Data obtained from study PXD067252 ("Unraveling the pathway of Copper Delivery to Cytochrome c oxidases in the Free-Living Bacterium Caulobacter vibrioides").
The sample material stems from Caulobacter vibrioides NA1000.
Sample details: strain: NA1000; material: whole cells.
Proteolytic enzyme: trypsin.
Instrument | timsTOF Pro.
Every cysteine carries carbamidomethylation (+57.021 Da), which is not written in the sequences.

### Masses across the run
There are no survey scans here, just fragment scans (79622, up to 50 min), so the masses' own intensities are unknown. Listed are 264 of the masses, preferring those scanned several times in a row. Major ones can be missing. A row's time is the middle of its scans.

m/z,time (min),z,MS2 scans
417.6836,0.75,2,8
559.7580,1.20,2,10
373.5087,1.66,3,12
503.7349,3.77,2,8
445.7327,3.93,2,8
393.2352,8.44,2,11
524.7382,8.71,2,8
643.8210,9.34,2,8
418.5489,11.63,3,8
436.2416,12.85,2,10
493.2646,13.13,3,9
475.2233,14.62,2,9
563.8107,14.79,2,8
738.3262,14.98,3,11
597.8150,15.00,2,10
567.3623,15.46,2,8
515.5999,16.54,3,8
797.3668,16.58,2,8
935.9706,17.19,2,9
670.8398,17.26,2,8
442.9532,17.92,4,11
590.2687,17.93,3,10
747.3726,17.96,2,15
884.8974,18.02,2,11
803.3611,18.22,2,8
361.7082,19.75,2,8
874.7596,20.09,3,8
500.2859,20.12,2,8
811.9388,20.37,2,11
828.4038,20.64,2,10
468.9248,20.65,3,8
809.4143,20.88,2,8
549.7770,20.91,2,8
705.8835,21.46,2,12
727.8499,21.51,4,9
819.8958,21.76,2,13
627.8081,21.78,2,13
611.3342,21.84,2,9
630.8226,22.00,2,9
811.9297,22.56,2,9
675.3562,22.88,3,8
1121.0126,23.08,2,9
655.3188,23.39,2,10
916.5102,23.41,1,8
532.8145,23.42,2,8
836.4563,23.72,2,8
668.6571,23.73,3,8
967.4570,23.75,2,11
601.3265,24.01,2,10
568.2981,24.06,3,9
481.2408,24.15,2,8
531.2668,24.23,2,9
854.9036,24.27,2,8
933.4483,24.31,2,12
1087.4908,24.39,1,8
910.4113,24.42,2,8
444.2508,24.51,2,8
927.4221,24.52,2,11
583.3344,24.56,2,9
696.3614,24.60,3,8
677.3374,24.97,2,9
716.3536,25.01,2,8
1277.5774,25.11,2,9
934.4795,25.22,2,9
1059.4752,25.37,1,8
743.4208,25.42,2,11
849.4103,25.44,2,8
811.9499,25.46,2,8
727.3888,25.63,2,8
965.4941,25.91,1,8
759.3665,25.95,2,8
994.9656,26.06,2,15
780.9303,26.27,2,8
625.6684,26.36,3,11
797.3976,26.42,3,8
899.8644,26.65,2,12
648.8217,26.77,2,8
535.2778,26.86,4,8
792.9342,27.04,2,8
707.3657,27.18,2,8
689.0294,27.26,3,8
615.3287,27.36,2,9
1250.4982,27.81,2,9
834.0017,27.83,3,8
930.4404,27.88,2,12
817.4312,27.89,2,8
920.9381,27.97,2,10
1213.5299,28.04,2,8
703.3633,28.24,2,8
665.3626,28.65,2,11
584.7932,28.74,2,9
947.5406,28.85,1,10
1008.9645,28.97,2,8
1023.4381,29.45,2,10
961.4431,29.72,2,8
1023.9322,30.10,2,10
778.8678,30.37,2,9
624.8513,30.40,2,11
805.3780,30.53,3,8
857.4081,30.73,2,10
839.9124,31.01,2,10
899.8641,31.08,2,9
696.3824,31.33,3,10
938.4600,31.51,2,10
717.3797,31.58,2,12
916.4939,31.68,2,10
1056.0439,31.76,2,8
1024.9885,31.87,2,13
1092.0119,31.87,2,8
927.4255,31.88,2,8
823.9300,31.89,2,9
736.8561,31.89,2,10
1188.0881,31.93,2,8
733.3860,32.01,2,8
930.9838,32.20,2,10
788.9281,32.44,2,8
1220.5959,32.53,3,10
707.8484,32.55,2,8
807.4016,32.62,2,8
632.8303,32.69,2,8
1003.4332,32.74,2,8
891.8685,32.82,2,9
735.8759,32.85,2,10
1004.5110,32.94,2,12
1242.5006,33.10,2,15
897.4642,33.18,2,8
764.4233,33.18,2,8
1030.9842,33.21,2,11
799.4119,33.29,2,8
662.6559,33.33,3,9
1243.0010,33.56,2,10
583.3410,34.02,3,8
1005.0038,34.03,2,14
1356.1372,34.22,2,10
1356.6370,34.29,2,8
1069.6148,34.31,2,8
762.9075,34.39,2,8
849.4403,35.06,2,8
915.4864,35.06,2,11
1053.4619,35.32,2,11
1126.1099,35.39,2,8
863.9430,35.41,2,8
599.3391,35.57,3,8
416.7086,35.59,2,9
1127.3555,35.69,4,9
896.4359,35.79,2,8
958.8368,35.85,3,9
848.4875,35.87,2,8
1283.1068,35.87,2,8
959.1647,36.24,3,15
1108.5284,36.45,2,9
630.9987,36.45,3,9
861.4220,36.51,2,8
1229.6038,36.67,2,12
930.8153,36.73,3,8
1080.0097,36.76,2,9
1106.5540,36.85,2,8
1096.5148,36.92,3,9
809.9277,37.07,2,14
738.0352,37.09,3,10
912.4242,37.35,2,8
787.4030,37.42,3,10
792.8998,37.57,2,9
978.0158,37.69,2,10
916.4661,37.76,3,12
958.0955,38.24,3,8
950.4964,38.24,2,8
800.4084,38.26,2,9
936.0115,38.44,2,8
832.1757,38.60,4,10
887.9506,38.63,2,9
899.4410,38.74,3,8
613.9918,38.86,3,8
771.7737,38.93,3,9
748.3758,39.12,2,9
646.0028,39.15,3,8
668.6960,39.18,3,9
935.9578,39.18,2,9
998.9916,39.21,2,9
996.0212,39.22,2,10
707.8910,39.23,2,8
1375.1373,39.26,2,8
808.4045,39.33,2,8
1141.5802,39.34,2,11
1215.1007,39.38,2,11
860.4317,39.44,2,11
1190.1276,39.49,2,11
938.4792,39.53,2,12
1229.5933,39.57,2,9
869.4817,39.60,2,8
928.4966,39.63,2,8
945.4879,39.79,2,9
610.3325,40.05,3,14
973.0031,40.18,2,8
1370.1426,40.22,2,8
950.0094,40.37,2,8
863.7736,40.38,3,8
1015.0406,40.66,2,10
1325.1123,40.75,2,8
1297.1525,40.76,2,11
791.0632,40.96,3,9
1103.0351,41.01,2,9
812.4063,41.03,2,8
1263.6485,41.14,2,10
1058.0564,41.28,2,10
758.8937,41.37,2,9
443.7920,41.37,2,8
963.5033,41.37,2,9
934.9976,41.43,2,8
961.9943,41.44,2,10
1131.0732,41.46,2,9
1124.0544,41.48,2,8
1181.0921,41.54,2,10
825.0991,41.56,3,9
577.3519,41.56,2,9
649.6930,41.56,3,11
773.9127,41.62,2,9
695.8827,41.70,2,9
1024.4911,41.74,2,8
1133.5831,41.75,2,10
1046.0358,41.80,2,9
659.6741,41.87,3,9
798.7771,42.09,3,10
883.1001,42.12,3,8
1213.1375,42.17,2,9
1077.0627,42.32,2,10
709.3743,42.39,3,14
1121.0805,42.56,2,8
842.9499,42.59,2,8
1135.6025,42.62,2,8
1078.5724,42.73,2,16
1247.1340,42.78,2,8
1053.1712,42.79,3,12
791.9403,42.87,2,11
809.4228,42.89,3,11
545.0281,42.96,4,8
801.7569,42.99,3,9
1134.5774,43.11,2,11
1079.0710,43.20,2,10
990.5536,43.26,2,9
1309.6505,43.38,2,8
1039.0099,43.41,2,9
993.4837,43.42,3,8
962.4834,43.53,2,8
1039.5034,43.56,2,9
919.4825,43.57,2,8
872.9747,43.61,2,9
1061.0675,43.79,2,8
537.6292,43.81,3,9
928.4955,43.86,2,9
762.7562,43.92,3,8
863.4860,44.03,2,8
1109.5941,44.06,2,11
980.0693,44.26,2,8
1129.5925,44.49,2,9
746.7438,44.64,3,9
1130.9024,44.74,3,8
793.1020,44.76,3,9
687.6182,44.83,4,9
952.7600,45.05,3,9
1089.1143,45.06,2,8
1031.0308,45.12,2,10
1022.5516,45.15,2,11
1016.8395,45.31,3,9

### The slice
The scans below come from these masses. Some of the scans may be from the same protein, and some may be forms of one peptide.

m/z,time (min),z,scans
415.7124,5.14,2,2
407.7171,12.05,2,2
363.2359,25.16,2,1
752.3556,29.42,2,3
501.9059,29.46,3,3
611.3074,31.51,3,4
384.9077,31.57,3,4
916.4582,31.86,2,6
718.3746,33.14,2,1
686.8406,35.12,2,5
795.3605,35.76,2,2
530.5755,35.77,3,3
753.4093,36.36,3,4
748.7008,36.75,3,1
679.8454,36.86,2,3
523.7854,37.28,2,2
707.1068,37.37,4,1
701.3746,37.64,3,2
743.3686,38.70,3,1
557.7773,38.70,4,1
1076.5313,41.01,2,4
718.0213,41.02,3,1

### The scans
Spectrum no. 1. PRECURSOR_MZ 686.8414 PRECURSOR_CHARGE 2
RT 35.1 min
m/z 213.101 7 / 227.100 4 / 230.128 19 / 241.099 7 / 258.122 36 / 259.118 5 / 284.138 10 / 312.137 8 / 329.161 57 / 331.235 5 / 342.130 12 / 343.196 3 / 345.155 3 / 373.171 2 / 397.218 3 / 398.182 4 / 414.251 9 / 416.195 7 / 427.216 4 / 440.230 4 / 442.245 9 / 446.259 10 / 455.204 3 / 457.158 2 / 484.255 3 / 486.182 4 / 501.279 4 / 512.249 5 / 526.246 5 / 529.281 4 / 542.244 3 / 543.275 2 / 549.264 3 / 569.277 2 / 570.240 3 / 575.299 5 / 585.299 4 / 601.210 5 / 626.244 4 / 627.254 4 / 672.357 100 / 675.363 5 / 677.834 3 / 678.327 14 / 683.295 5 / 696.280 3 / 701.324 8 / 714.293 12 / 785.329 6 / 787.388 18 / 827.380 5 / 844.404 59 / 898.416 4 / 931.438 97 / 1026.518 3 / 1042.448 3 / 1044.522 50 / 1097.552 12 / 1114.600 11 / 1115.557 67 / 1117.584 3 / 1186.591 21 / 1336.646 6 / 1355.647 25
Assignments: {"230.128": "a2", "258.122": "b2", "329.161": "b3", "331.235": "y3", "342.130": "int(DPE)", "343.196": "int(AALS)", "373.171": "int(LSGD)", "414.251": "a4", "442.245": "b4", "446.259": "y4", "457.158": "int(DPED)", "501.279": "a5", "529.281": "b5", "575.299": "y5", "672.357": "y6", "677.834": "precursor-H2O(2+)", "678.327": "precursor-NH3(2+)", "701.324": "b7", "787.388": "y7", "827.380": "y8-NH3", "844.404": "y8", "931.438": "y9", "1026.518": "y10-H2O", "1042.448": "b10", "1044.522": "y10", "1097.552": "y11-H2O", "1115.557": "y11", "1186.591": "y12"}
Candidates, best first: {"WAALSGDPEDIAK": "99%"}

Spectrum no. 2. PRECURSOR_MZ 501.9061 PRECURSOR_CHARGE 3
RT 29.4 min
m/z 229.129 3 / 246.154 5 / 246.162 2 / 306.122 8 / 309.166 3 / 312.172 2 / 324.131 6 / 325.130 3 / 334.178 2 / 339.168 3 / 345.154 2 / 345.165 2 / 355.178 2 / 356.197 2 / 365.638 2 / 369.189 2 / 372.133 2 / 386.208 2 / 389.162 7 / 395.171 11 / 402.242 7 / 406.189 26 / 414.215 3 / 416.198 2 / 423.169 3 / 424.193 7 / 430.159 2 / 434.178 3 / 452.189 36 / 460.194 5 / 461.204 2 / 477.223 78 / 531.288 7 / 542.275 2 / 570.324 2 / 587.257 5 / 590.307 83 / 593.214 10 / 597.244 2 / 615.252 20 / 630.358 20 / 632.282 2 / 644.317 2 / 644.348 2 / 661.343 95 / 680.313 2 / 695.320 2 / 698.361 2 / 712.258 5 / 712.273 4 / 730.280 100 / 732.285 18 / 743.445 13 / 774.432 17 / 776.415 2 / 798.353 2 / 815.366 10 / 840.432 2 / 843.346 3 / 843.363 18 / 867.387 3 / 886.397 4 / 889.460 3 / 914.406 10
Assignments: {"229.129": "y2-NH3", "246.154": "y2", "306.122": "b3-H2O", "324.131": "b3", "365.638": "b7(2+)", "389.162": "y3-NH3", "395.171": "b4", "406.189": "y3", "416.198": "int(ALAC)", "424.193": "a5", "434.178": "b5-H2O", "452.189": "b5", "460.194": "y4-NH3", "477.223": "y4", "587.257": "a6", "590.307": "y5", "597.244": "b6-H2O", "615.252": "b6", "644.317": "y6-NH3", "661.343": "y6", "712.273": "b7-H2O", "730.280": "b7", "774.432": "y7", "815.366": "a8", "843.363": "b8", "889.460": "y8", "914.406": "b9"}
Candidates, best first: {"HADAGYDIALACAR": "99%"}

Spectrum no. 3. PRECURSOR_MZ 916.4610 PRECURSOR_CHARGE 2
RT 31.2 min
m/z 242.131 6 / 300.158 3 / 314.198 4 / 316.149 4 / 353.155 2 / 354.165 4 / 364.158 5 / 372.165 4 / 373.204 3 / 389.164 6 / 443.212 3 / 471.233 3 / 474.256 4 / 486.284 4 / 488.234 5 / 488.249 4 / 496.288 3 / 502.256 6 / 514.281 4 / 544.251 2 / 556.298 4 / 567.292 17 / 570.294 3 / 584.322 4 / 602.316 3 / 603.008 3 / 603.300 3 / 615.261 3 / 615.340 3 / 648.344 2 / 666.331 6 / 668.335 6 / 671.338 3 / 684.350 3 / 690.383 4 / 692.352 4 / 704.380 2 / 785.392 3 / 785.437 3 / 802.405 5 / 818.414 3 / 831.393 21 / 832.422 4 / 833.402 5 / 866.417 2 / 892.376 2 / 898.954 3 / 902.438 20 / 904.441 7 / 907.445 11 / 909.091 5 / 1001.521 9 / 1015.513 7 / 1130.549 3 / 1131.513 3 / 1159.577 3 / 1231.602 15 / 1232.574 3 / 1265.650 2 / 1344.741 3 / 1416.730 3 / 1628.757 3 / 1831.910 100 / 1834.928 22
Assignments: {"300.158": "int(DIA)", "316.149": "b3", "389.164": "int(ESTA)", "443.212": "y8-NH3(2+)", "488.234": "b5", "567.292": "y5", "668.335": "y6", "684.350": "b7-H2O", "802.405": "y15(2+)", "831.393": "y7", "902.438": "y8", "907.445": "precursor-H2O(2+)", "1001.521": "b10", "1015.513": "y9", "1130.549": "y10", "1231.602": "y11", "1265.650": "b12", "1628.757": "b15", "1831.910": "precursor"}
Candidates, best first: {"VESTAITDIAYTPEHGK": "99%"}

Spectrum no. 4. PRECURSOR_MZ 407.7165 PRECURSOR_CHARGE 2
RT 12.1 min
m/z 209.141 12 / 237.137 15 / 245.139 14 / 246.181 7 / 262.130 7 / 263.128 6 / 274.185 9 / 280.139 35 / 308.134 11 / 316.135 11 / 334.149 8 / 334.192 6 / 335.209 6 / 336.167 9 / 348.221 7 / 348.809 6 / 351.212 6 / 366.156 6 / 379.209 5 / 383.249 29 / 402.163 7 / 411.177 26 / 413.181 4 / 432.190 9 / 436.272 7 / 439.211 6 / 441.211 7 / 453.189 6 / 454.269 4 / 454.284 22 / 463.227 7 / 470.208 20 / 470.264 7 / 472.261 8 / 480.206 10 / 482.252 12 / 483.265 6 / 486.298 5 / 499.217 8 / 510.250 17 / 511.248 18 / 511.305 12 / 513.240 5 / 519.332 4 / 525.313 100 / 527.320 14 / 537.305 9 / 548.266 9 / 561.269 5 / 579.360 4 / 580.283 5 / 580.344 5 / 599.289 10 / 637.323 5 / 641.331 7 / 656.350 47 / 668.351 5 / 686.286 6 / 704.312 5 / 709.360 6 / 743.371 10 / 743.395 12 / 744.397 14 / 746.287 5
Assignments: {"246.181": "y2", "280.139": "int(AAH)", "379.209": "int(AAHV)", "411.177": "int(MAAH)", "432.190": "b5", "454.284": "y4", "525.313": "y5", "656.350": "y6", "743.395": "y7"}
Candidates, best first: {"ASMAAHVK": "99%"}

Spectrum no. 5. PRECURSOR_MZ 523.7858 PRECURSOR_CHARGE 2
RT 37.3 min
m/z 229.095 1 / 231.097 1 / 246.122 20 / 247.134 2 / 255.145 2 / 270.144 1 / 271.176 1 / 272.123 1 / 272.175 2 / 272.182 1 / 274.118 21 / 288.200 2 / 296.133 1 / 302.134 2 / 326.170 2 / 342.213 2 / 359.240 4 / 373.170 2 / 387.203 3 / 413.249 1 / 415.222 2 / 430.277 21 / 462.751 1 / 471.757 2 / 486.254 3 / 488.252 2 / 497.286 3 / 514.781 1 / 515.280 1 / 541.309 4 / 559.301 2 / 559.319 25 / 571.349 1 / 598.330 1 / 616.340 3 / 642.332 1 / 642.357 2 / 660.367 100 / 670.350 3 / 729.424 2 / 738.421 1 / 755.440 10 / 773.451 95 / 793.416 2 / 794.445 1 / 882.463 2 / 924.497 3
Assignments: {"231.097": "int(TE)", "246.122": "a2", "271.176": "y2-NH3", "272.123": "int(EAA)", "274.118": "b2", "288.200": "y2", "302.134": "int(TEA)", "342.213": "y3-NH3", "359.240": "y3", "373.170": "int(TEAA)", "387.203": "b3", "413.249": "y4-NH3", "430.277": "y4", "471.757": "y8-NH3(2+)", "488.252": "b4", "514.781": "precursor-H2O(2+)", "515.280": "precursor-H2O(2+) M+1", "541.309": "y5-H2O", "559.319": "y5", "642.357": "y6-H2O", "660.367": "y6", "755.440": "y7-H2O", "773.451": "y7"}
Candidates, best first: {"SWLTEAALR": "99%"}

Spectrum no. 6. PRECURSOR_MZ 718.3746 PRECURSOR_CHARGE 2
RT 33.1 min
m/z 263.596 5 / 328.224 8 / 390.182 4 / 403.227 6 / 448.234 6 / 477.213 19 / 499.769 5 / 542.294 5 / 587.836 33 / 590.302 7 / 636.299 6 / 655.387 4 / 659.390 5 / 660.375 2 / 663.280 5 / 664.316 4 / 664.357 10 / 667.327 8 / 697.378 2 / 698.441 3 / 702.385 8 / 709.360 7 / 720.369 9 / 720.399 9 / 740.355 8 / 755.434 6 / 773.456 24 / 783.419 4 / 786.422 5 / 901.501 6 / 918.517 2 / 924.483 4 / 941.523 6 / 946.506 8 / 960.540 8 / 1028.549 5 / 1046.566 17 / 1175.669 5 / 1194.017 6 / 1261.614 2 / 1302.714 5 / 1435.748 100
Assignments: {"390.182": "b3", "477.213": "b4", "542.294": "y5-NH3", "587.836": "y10(2+)", "660.375": "y6", "709.360": "precursor-H2O(2+)", "755.434": "y7-H2O", "773.456": "y7", "941.523": "y8-H2O", "1028.549": "y9-H2O", "1046.566": "y9", "1261.614": "b11", "1435.748": "precursor"}
Candidates, best first: {"TCKSWLTEAALR": "99%"}

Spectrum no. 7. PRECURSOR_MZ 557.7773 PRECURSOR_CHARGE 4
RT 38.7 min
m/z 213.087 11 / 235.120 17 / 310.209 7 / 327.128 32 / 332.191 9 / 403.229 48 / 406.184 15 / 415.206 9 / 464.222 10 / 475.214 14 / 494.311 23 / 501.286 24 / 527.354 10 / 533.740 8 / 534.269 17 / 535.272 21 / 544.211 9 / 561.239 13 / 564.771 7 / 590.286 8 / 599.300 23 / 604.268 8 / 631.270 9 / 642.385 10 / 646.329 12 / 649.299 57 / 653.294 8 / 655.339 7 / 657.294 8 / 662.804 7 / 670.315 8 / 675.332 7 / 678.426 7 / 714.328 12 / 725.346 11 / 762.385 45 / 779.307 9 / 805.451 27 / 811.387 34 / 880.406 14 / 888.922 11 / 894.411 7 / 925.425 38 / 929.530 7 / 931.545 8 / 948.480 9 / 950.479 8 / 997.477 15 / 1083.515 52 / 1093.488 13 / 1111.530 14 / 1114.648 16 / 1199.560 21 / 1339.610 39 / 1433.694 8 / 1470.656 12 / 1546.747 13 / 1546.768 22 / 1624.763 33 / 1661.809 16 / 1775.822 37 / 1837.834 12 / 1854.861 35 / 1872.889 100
Assignments: {"327.128": "int(PDN)", "332.191": "y3", "403.229": "y4", "534.269": "y5", "561.239": "int(PDNPH)", "599.300": "int(PHLHN)", "649.299": "y6", "725.346": "y12(2+)", "762.385": "y7", "1199.560": "y10", "1546.768": "y13", "1775.822": "y15", "1854.861": "y16-H2O", "1872.889": "y16"}
Candidates, best first: {"ELIPDNPHLHNWLDMAGQK": "99%"}

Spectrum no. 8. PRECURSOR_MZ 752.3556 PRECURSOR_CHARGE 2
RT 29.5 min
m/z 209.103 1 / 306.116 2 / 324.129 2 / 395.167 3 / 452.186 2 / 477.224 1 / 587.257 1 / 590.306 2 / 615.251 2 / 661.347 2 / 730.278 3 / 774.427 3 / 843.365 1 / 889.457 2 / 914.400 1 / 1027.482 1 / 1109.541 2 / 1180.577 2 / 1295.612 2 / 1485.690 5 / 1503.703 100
Same neutral mass as scan 2, in a different charge state and at about the same time. Recurring here: scan 2's b7, b8, b9, y4, y5, y6, y7 and y8.
Assignments: {"209.103": "b2", "306.116": "b3-H2O", "324.129": "b3", "395.167": "b4", "452.186": "b5", "477.224": "y4", "587.257": "a6", "590.306": "y5", "615.251": "b6", "661.347": "y6", "730.278": "b7", "774.427": "y7", "843.365": "b8", "889.457": "y8", "914.400": "b9", "1027.482": "b10", "1109.541": "y10", "1180.577": "y11", "1295.612": "y12", "1503.703": "precursor"}
Candidates, best first: {"HADAGYDIALACAR": "99%"}

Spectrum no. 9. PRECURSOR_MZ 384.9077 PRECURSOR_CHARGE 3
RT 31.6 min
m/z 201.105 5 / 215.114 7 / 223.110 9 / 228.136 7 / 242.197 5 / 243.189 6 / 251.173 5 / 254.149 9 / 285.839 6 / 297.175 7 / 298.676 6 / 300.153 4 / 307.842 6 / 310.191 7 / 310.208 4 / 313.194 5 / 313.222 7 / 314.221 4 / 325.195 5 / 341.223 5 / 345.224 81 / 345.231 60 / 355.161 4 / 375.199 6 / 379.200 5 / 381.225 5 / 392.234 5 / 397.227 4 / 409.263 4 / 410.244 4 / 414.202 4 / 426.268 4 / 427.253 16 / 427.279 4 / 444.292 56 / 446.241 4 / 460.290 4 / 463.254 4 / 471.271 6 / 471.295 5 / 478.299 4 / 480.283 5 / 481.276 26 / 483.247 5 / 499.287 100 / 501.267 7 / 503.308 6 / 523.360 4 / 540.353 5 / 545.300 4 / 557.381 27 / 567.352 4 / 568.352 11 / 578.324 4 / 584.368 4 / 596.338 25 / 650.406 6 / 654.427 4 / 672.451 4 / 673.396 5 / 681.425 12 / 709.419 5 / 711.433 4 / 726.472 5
Assignments: {"215.114": "y2-NH3", "298.676": "b6(2+)", "300.153": "b3", "313.222": "int(LKA)", "345.224": "y3", "410.244": "b4-H2O", "427.279": "y8(2+)", "444.292": "y4", "471.295": "a5", "481.276": "b5-H2O", "499.287": "b5", "540.353": "y5-NH3", "557.381": "y5", "578.324": "b6-H2O", "596.338": "b6", "654.427": "y6", "681.425": "a7", "709.419": "b7"}
Candidates, best first: {"GELKAPIVIGR": "99%"}

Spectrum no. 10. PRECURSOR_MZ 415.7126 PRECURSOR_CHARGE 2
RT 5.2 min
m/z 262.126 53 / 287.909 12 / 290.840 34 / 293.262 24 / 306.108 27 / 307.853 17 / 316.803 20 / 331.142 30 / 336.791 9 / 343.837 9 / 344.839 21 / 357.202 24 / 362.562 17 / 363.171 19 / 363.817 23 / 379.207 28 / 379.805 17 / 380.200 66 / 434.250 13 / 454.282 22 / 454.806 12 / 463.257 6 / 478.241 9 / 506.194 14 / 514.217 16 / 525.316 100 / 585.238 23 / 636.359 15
Assignments: {"306.108": "b3", "379.207": "int(AAHV)", "380.200": "y7(2+)", "454.282": "y4", "525.316": "y5", "585.238": "b6"}
Candidates, best first: {"ASM(+15.99)AAHVK": "98%"}

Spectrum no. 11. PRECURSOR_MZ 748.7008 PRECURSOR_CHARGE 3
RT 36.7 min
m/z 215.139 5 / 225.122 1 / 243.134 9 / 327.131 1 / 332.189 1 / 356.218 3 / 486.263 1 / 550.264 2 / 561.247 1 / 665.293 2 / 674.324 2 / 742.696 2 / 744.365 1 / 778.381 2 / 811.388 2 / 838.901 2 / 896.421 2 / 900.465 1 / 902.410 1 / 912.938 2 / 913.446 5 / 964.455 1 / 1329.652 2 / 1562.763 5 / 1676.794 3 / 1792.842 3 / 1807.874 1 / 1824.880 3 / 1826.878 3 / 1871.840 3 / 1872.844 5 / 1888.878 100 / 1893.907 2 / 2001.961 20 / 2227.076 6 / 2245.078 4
Against scan 7, the neutral mass is about 16.00 Da heavier. Recurring here: scan 7's y3. Shifted by that mass: that scan's y5 to 550.264, y6 to 665.293, y7 to 778.381, y13 to 1562.763, y16 to 1888.878.
Assignments: {"215.139": "a2", "225.122": "b2-H2O", "243.134": "b2", "327.131": "int(PDN)", "332.189": "y3", "356.218": "b3", "550.264": "y5", "665.293": "y6", "674.324": "int(PDNPHL)", "742.696": "precursor-H2O(3+)", "778.381": "y7", "838.901": "y14(2+)", "896.421": "y15(2+)", "964.455": "y8", "1562.763": "y13", "1676.794": "y14", "1824.880": "y16-CH4SO", "1871.840": "y16-NH3", "1872.844": "y16-NH3 M+1", "1888.878": "y16", "2001.961": "y17"}
Candidates, best first: {"ELIPDNPHLHNWLDM(+15.99)AGQK": "99%"}

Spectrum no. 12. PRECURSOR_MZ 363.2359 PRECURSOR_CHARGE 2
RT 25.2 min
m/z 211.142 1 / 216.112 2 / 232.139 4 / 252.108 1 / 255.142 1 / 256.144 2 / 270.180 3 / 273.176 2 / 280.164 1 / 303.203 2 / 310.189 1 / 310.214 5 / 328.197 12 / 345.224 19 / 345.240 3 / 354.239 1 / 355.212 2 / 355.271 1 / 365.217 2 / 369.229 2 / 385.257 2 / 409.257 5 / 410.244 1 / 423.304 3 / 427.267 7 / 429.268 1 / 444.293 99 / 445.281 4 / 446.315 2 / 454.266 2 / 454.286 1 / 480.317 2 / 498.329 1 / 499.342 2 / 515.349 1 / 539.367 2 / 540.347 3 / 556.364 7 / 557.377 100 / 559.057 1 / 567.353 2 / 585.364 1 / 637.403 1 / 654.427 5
Relative to scan 9, this peptide measures about 427.24 Da lighter. Shared peaks include that scan's y3, y4, y5 and y6.
Assignments: {"211.142": "int(PI)", "232.139": "y2", "270.180": "int(VIG)", "310.214": "int(PIV)", "328.197": "y3-NH3", "345.224": "y3", "427.267": "y4-NH3", "444.293": "y4", "480.317": "int(PIVIG)", "540.347": "y5-NH3", "557.377": "y5", "637.403": "y6-NH3", "654.427": "y6"}
Candidates, best first: {"APIVIGR": "99%"}

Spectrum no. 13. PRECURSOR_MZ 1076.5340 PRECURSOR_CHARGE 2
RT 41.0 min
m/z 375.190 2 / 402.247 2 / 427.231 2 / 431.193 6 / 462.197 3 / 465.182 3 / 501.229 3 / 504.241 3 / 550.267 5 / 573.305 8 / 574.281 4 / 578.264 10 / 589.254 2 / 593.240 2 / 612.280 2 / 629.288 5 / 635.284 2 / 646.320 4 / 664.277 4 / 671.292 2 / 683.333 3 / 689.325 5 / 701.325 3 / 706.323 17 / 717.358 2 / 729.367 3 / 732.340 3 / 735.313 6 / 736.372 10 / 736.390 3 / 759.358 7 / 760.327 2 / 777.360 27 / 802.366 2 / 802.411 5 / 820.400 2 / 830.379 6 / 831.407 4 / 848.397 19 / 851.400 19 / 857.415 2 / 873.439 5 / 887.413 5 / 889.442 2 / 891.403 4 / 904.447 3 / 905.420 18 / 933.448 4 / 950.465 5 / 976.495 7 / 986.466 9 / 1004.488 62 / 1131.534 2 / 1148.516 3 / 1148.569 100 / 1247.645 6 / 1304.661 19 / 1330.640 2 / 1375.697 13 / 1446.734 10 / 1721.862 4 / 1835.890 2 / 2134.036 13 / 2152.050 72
Assignments: {"402.247": "y3", "431.193": "b4", "462.197": "int(DFQA)", "504.241": "int(LDFQ)", "550.267": "a5", "573.305": "y5", "578.264": "b5", "706.323": "b6", "736.372": "y6", "760.327": "b7-NH3", "777.360": "b7", "820.400": "a8", "830.379": "b8-H2O", "848.397": "b8", "851.400": "y7", "887.413": "b9-H2O", "905.420": "b9", "933.448": "y8-NH3", "950.465": "y8", "976.495": "a10", "1004.488": "b10", "1131.534": "y10-NH3", "1148.569": "y10", "1247.645": "y11", "1304.661": "y12", "1375.697": "y13", "1446.734": "y14", "1721.862": "y16", "2152.050": "precursor"}
Candidates, best first: {"AMLDFQAAGVPTVDYGNNIR": "99%"}

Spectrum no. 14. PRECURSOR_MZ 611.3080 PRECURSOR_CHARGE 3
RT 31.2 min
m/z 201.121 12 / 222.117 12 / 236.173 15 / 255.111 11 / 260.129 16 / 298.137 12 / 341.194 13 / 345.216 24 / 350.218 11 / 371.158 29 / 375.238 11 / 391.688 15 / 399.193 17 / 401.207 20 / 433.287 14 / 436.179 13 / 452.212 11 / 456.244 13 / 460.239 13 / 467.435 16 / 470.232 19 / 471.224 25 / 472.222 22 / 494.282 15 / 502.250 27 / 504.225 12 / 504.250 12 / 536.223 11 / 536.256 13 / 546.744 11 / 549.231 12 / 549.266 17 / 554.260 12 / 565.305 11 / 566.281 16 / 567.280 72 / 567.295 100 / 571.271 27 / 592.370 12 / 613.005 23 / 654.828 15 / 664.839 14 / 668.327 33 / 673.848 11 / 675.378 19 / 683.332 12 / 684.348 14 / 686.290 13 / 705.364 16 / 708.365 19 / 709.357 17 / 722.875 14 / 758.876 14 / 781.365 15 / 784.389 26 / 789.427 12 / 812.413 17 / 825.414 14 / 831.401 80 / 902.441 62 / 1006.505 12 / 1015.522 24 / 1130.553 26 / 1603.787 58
Same neutral mass as scan 3, at another charge and at about the same time. Shared peaks include scan 3's y5, y6, y7, y8, y9 and y10.
Assignments: {"201.121": "a2", "298.137": "b3-H2O", "341.194": "y3", "399.193": "b4-H2O", "401.207": "int(AITD)", "470.232": "y4", "567.295": "y5", "668.327": "y6", "684.348": "b7-H2O", "708.365": "y13(2+)", "758.876": "y14(2+)", "831.401": "y7", "902.441": "y8", "1015.522": "y9", "1130.553": "y10", "1603.787": "y15"}
Candidates, best first: {"VESTAITDIAYTPEHGK": "99%"}

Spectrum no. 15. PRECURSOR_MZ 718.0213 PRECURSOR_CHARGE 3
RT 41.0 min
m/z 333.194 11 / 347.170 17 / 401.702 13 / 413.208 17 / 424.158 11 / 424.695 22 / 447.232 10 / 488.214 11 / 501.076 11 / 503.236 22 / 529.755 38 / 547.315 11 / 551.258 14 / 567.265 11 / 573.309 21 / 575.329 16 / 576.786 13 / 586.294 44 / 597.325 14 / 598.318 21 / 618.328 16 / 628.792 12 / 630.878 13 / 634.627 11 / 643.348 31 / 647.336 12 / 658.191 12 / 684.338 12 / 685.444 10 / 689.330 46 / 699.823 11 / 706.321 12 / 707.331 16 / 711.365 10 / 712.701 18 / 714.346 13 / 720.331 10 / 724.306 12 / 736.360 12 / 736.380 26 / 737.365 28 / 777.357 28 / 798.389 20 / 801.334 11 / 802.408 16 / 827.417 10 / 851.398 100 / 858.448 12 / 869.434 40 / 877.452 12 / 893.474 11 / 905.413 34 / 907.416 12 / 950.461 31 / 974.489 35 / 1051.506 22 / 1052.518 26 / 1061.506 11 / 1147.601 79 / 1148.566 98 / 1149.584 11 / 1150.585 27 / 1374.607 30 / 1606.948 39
Same neutral mass as scan 13, in a different charge state and at about the same time. Shared peaks include that scan's b6, b7, b9, y5, y7, y8 and y10.
Assignments: {"347.170": "int(FQA)", "573.309": "y5", "706.321": "b6", "777.357": "b7", "851.398": "y7", "905.413": "b9", "950.461": "y8", "1051.506": "y9", "1052.518": "y9 M+1", "1148.566": "y10"}
Candidates, best first: {"AMLDFQAAGVPTVDYGNNIR": "90%"}

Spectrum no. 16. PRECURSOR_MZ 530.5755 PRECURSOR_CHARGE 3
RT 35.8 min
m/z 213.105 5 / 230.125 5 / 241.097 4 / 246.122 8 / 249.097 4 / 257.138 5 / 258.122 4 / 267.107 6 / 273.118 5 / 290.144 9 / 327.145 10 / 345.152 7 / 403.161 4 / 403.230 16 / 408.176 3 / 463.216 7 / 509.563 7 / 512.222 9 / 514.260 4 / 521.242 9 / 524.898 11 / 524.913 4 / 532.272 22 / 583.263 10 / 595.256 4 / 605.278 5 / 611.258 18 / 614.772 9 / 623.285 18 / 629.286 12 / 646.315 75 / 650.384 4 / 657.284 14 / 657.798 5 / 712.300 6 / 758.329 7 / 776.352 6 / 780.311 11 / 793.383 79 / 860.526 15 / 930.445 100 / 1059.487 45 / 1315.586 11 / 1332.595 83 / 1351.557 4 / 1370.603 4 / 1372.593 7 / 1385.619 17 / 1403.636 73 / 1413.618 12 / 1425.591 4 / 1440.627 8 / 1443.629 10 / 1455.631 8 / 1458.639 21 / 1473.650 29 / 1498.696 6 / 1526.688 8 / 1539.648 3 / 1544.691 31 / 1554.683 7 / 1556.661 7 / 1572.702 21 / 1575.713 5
Assignments: {"230.125": "a2", "249.097": "int(EH-H2O)", "258.122": "b2", "267.107": "int(EH)", "273.118": "y2-NH3", "290.144": "y2", "327.145": "b3-H2O", "345.152": "b3", "403.161": "int(SWE)", "403.230": "y3", "514.260": "y4-H2O", "521.242": "y8-H2O(2+)", "524.898": "precursor-NH3(3+)", "532.272": "y4", "614.772": "y9-NH3(2+)", "623.285": "y9(2+)", "629.286": "y5-NH3", "646.315": "y5", "657.798": "y10-H2O(2+)", "776.352": "y6-NH3", "793.383": "y6", "930.445": "y7", "1059.487": "y8", "1332.595": "y10", "1385.619": "y11-H2O", "1403.636": "y11"}
Candidates, best first: {"WASWEHFNELDR": "99%"}

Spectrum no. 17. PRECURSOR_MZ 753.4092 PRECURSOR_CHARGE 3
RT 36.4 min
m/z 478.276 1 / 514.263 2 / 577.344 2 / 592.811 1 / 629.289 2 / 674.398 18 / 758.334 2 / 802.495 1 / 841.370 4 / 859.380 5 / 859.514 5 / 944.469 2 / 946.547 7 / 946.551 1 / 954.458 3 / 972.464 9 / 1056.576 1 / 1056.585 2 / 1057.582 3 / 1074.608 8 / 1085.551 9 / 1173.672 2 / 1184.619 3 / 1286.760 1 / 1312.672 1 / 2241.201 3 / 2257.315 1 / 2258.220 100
Assignments: {"478.276": "y4", "514.263": "b4", "577.344": "y5", "592.811": "b10(2+)", "629.289": "b5", "674.398": "y6", "758.334": "b6", "802.495": "y7", "841.370": "b7-H2O", "859.380": "b7", "859.514": "y8", "944.469": "a8", "946.547": "y9", "954.458": "b8-H2O", "972.464": "b8", "1057.582": "y10-NH3", "1074.608": "y10", "1085.551": "b9", "1173.672": "y11", "1184.619": "b10", "1286.760": "y12", "1312.672": "b11", "2258.220": "precursor"}
Candidates, best first: {"RLEDDETLLVQSGKPVGVFR": "99%"}

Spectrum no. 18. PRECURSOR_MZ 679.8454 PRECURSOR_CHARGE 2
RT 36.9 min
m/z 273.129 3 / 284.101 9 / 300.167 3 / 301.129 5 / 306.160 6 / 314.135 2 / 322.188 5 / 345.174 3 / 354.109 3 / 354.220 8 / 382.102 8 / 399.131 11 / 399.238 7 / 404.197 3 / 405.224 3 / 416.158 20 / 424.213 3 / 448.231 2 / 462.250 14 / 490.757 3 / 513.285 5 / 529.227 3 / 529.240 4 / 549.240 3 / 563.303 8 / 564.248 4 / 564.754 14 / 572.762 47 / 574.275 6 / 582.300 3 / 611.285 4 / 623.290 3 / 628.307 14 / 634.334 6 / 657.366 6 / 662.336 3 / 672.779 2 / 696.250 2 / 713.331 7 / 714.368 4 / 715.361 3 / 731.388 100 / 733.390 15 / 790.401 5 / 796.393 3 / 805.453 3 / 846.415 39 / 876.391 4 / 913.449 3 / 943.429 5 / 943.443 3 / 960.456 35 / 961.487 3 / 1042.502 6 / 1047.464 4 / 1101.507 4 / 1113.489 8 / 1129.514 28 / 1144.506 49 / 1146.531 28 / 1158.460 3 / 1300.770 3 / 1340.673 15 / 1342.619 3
Assignments: {"301.129": "int(WN)", "306.160": "y2", "399.238": "b3", "405.224": "y3", "416.158": "int(WND)", "462.250": "y4", "513.285": "b4", "529.240": "int(LWND)", "563.303": "y5", "611.285": "b5-NH3", "628.307": "b5", "634.334": "y6", "714.368": "y7-NH3", "731.388": "y7", "796.393": "b7", "846.415": "y8", "943.429": "y9-NH3", "960.456": "y9", "1129.514": "y10-NH3", "1146.531": "y10"}
Candidates, best first: {"VLWNDPATGVMR": "99%"}

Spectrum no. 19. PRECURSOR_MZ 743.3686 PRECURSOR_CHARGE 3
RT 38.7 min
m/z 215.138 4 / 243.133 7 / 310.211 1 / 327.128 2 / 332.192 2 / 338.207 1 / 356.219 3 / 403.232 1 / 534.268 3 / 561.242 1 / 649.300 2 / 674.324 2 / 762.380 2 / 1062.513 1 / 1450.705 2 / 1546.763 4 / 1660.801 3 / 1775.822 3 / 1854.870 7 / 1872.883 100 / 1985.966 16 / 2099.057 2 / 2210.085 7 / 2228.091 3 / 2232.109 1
The same neutral mass as scan 7, at another charge and at about the same time. Shared peaks include scan 7's y3, y4, y5, y6, y7, y13, y15 and y16.
Assignments: {"215.138": "a2", "243.133": "b2", "327.128": "int(PDN)", "332.192": "y3", "338.207": "b3-H2O", "356.219": "b3", "403.232": "y4", "534.268": "y5", "561.242": "int(PDNPH)", "649.300": "y6", "674.324": "int(PDNPHL)", "762.380": "y7", "1062.513": "y9", "1546.763": "y13", "1660.801": "y14", "1775.822": "y15", "1854.870": "y16-H2O", "1872.883": "y16", "1985.966": "y17", "2099.057": "y18", "2228.091": "precursor"}
Candidates, best first: {"ELIPDNPHLHNWLDMAGQK": "99%"}

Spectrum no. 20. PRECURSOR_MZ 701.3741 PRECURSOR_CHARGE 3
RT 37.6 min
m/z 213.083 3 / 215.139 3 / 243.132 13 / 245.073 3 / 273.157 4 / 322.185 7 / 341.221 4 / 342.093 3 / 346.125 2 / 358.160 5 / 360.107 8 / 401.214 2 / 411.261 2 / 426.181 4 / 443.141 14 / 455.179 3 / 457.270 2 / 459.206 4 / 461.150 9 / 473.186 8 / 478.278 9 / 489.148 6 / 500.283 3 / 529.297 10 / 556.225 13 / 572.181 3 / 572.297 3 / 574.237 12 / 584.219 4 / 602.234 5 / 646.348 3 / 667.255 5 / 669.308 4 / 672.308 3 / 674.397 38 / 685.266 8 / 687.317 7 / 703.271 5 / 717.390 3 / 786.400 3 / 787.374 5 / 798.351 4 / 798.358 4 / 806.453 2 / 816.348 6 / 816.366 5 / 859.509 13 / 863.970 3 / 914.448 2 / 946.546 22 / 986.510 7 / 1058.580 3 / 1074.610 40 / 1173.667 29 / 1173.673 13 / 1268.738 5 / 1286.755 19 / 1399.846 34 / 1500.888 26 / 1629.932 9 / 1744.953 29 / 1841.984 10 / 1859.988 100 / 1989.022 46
Relative to scan 17, this peptide measures about 156.11 Da lighter. Recurring here: scan 17's y4, y6, y8, y9, y10, y11 and y12. Shifted by that mass: that scan's b4 to 358.160 (b3 here), b5 to 473.186 (b4 here), b6 to 602.234 (b5 here), b7 to 703.271 (b6 here), b8 to 816.366 (b7 here).
Assignments: {"215.139": "a2", "243.132": "b2", "273.157": "int(SGK)", "322.185": "y2", "341.221": "int(LVQ)", "346.125": "int(DET)", "358.160": "b3", "401.214": "int(QSGK)", "455.179": "b4-H2O", "459.206": "int(DETL)", "461.150": "int(DDET)", "473.186": "b4", "478.278": "y4", "489.148": "int(EDDE)", "500.283": "int(PVGVF)", "529.297": "y10-NH3(2+)", "574.237": "a5", "584.219": "b5-H2O", "602.234": "b5", "674.397": "y6", "685.266": "b6-H2O", "703.271": "b6", "798.351": "b7-H2O", "806.453": "y15-H2O(2+)", "816.366": "b7", "859.509": "y8", "863.970": "y16-H2O(2+)", "946.546": "y9", "986.510": "y18-NH3(2+)", "1074.610": "y10", "1173.673": "y11", "1268.738": "y12-H2O", "1286.755": "y12", "1399.846": "y13", "1500.888": "y14", "1629.932": "y15", "1744.953": "y16", "1841.984": "y17-H2O", "1859.988": "y17", "1989.022": "y18"}
Candidates, best first: {"LEDDETLLVQSGKPVGVFR": "99%"}

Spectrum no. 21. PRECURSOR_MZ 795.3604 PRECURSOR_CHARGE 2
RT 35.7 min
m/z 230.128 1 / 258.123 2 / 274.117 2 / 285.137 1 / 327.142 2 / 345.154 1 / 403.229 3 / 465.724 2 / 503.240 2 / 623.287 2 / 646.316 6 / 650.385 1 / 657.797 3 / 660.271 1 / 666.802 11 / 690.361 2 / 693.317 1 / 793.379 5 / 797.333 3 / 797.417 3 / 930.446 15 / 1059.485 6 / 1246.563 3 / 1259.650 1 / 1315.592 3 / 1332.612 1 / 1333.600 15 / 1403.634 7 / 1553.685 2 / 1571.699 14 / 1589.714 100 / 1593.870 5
The same neutral mass as scan 16, at another charge and at about the same time. Shared peaks include scan 16's y3, y5, y6, y7, y8, y9(2+), y10 and y11.
Assignments: {"230.128": "a2", "258.123": "b2", "327.142": "b3-H2O", "345.154": "b3", "403.229": "y3", "465.724": "y7(2+)", "623.287": "y9(2+)", "646.316": "y5", "657.797": "y10-H2O(2+)", "660.271": "b5", "666.802": "y10(2+)", "693.317": "y11-H2O(2+)", "793.379": "y6", "797.333": "b6", "930.446": "y7", "1059.485": "y8", "1332.612": "y10", "1403.634": "y11", "1589.714": "precursor"}
Candidates, best first: {"WASWEHFNELDR": "99%"}

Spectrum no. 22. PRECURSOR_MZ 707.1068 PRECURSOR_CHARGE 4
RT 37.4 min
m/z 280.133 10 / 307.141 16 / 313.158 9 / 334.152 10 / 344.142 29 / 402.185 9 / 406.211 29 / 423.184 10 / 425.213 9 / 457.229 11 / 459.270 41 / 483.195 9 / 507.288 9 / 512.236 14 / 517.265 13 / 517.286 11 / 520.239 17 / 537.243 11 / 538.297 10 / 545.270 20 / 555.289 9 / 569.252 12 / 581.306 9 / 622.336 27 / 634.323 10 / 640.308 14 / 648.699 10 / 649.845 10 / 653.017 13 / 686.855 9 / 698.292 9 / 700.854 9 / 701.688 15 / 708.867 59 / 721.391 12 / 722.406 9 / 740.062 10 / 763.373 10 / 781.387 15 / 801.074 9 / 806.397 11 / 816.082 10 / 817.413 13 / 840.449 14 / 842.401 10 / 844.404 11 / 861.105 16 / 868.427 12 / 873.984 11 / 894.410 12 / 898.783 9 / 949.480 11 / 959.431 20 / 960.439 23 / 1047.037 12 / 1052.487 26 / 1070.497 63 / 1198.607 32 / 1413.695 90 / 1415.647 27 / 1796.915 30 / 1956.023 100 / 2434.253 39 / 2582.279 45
Assignments: {"459.270": "y5", "512.236": "int(PDVAE)", "622.336": "y6", "721.391": "y7", "806.397": "b7-CH4SO", "861.105": "y23(3+)", "898.783": "y24(3+)", "1047.037": "y19(2+)", "1956.023": "y18", "2434.253": "y22"}
Candidates, best first: {"MLM(+15.99)NNLHPDVAERPEELVVYGGIGR": "65%", "M(+15.99)LMNNLHPDVAERPEELVVYGGIGR": "25%"}

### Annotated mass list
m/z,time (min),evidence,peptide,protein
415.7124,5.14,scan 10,ASM(+15.99)AAHVK,hutU
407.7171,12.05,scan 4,ASMAAHVK,hutU
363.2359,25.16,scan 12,APIVIGR,hutU
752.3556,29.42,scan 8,HADAGYDIALACAR,hutU
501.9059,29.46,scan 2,HADAGYDIALACAR,hutU
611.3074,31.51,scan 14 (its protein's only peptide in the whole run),VESTAITDIAYTPEHGK,KTSC domain protein (A0A0H3C3U1) (rests on one peptide)
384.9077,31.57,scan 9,GELKAPIVIGR,hutU
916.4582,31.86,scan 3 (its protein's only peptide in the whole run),VESTAITDIAYTPEHGK,KTSC domain protein (A0A0H3C3U1) (rests on one peptide)
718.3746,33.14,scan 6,TCKSWLTEAALR,hutU
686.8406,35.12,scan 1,WAALSGDPEDIAK,hutU
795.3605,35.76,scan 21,WASWEHFNELDR,hutU
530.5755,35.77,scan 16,WASWEHFNELDR,hutU
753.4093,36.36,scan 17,RLEDDETLLVQSGKPVGVFR,hutU
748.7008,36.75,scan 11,ELIPDNPHLHNWLDM(+15.99)AGQK,hutU
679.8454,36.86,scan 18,VLWNDPATGVMR,hutU
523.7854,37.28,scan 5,SWLTEAALR,hutU
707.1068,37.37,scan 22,MLM(+15.99)NNLHPDVAERPEELVVYGGIGR (site uncertain),hutU
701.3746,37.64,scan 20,LEDDETLLVQSGKPVGVFR,hutU
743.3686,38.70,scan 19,ELIPDNPHLHNWLDMAGQK,hutU
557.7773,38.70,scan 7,ELIPDNPHLHNWLDMAGQK,hutU
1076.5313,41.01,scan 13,AMLDFQAAGVPTVDYGNNIR,hutU
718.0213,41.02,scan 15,AMLDFQAAGVPTVDYGNNIR,hutU

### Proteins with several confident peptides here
- Scans 1, 2, 4, 5, 6, 7, 8, 9, 10, 11, 12, 13, 15, 16, 17, 18, 19, 20, 21 and 22: 14 peptides of Urocanate hydratase (hutU, B8H2R9). These scans cover residues 19-55, 72-91, 110-121, 299-326, 361-373, 380-398, 430-440 and 519-544 of its 554 residues.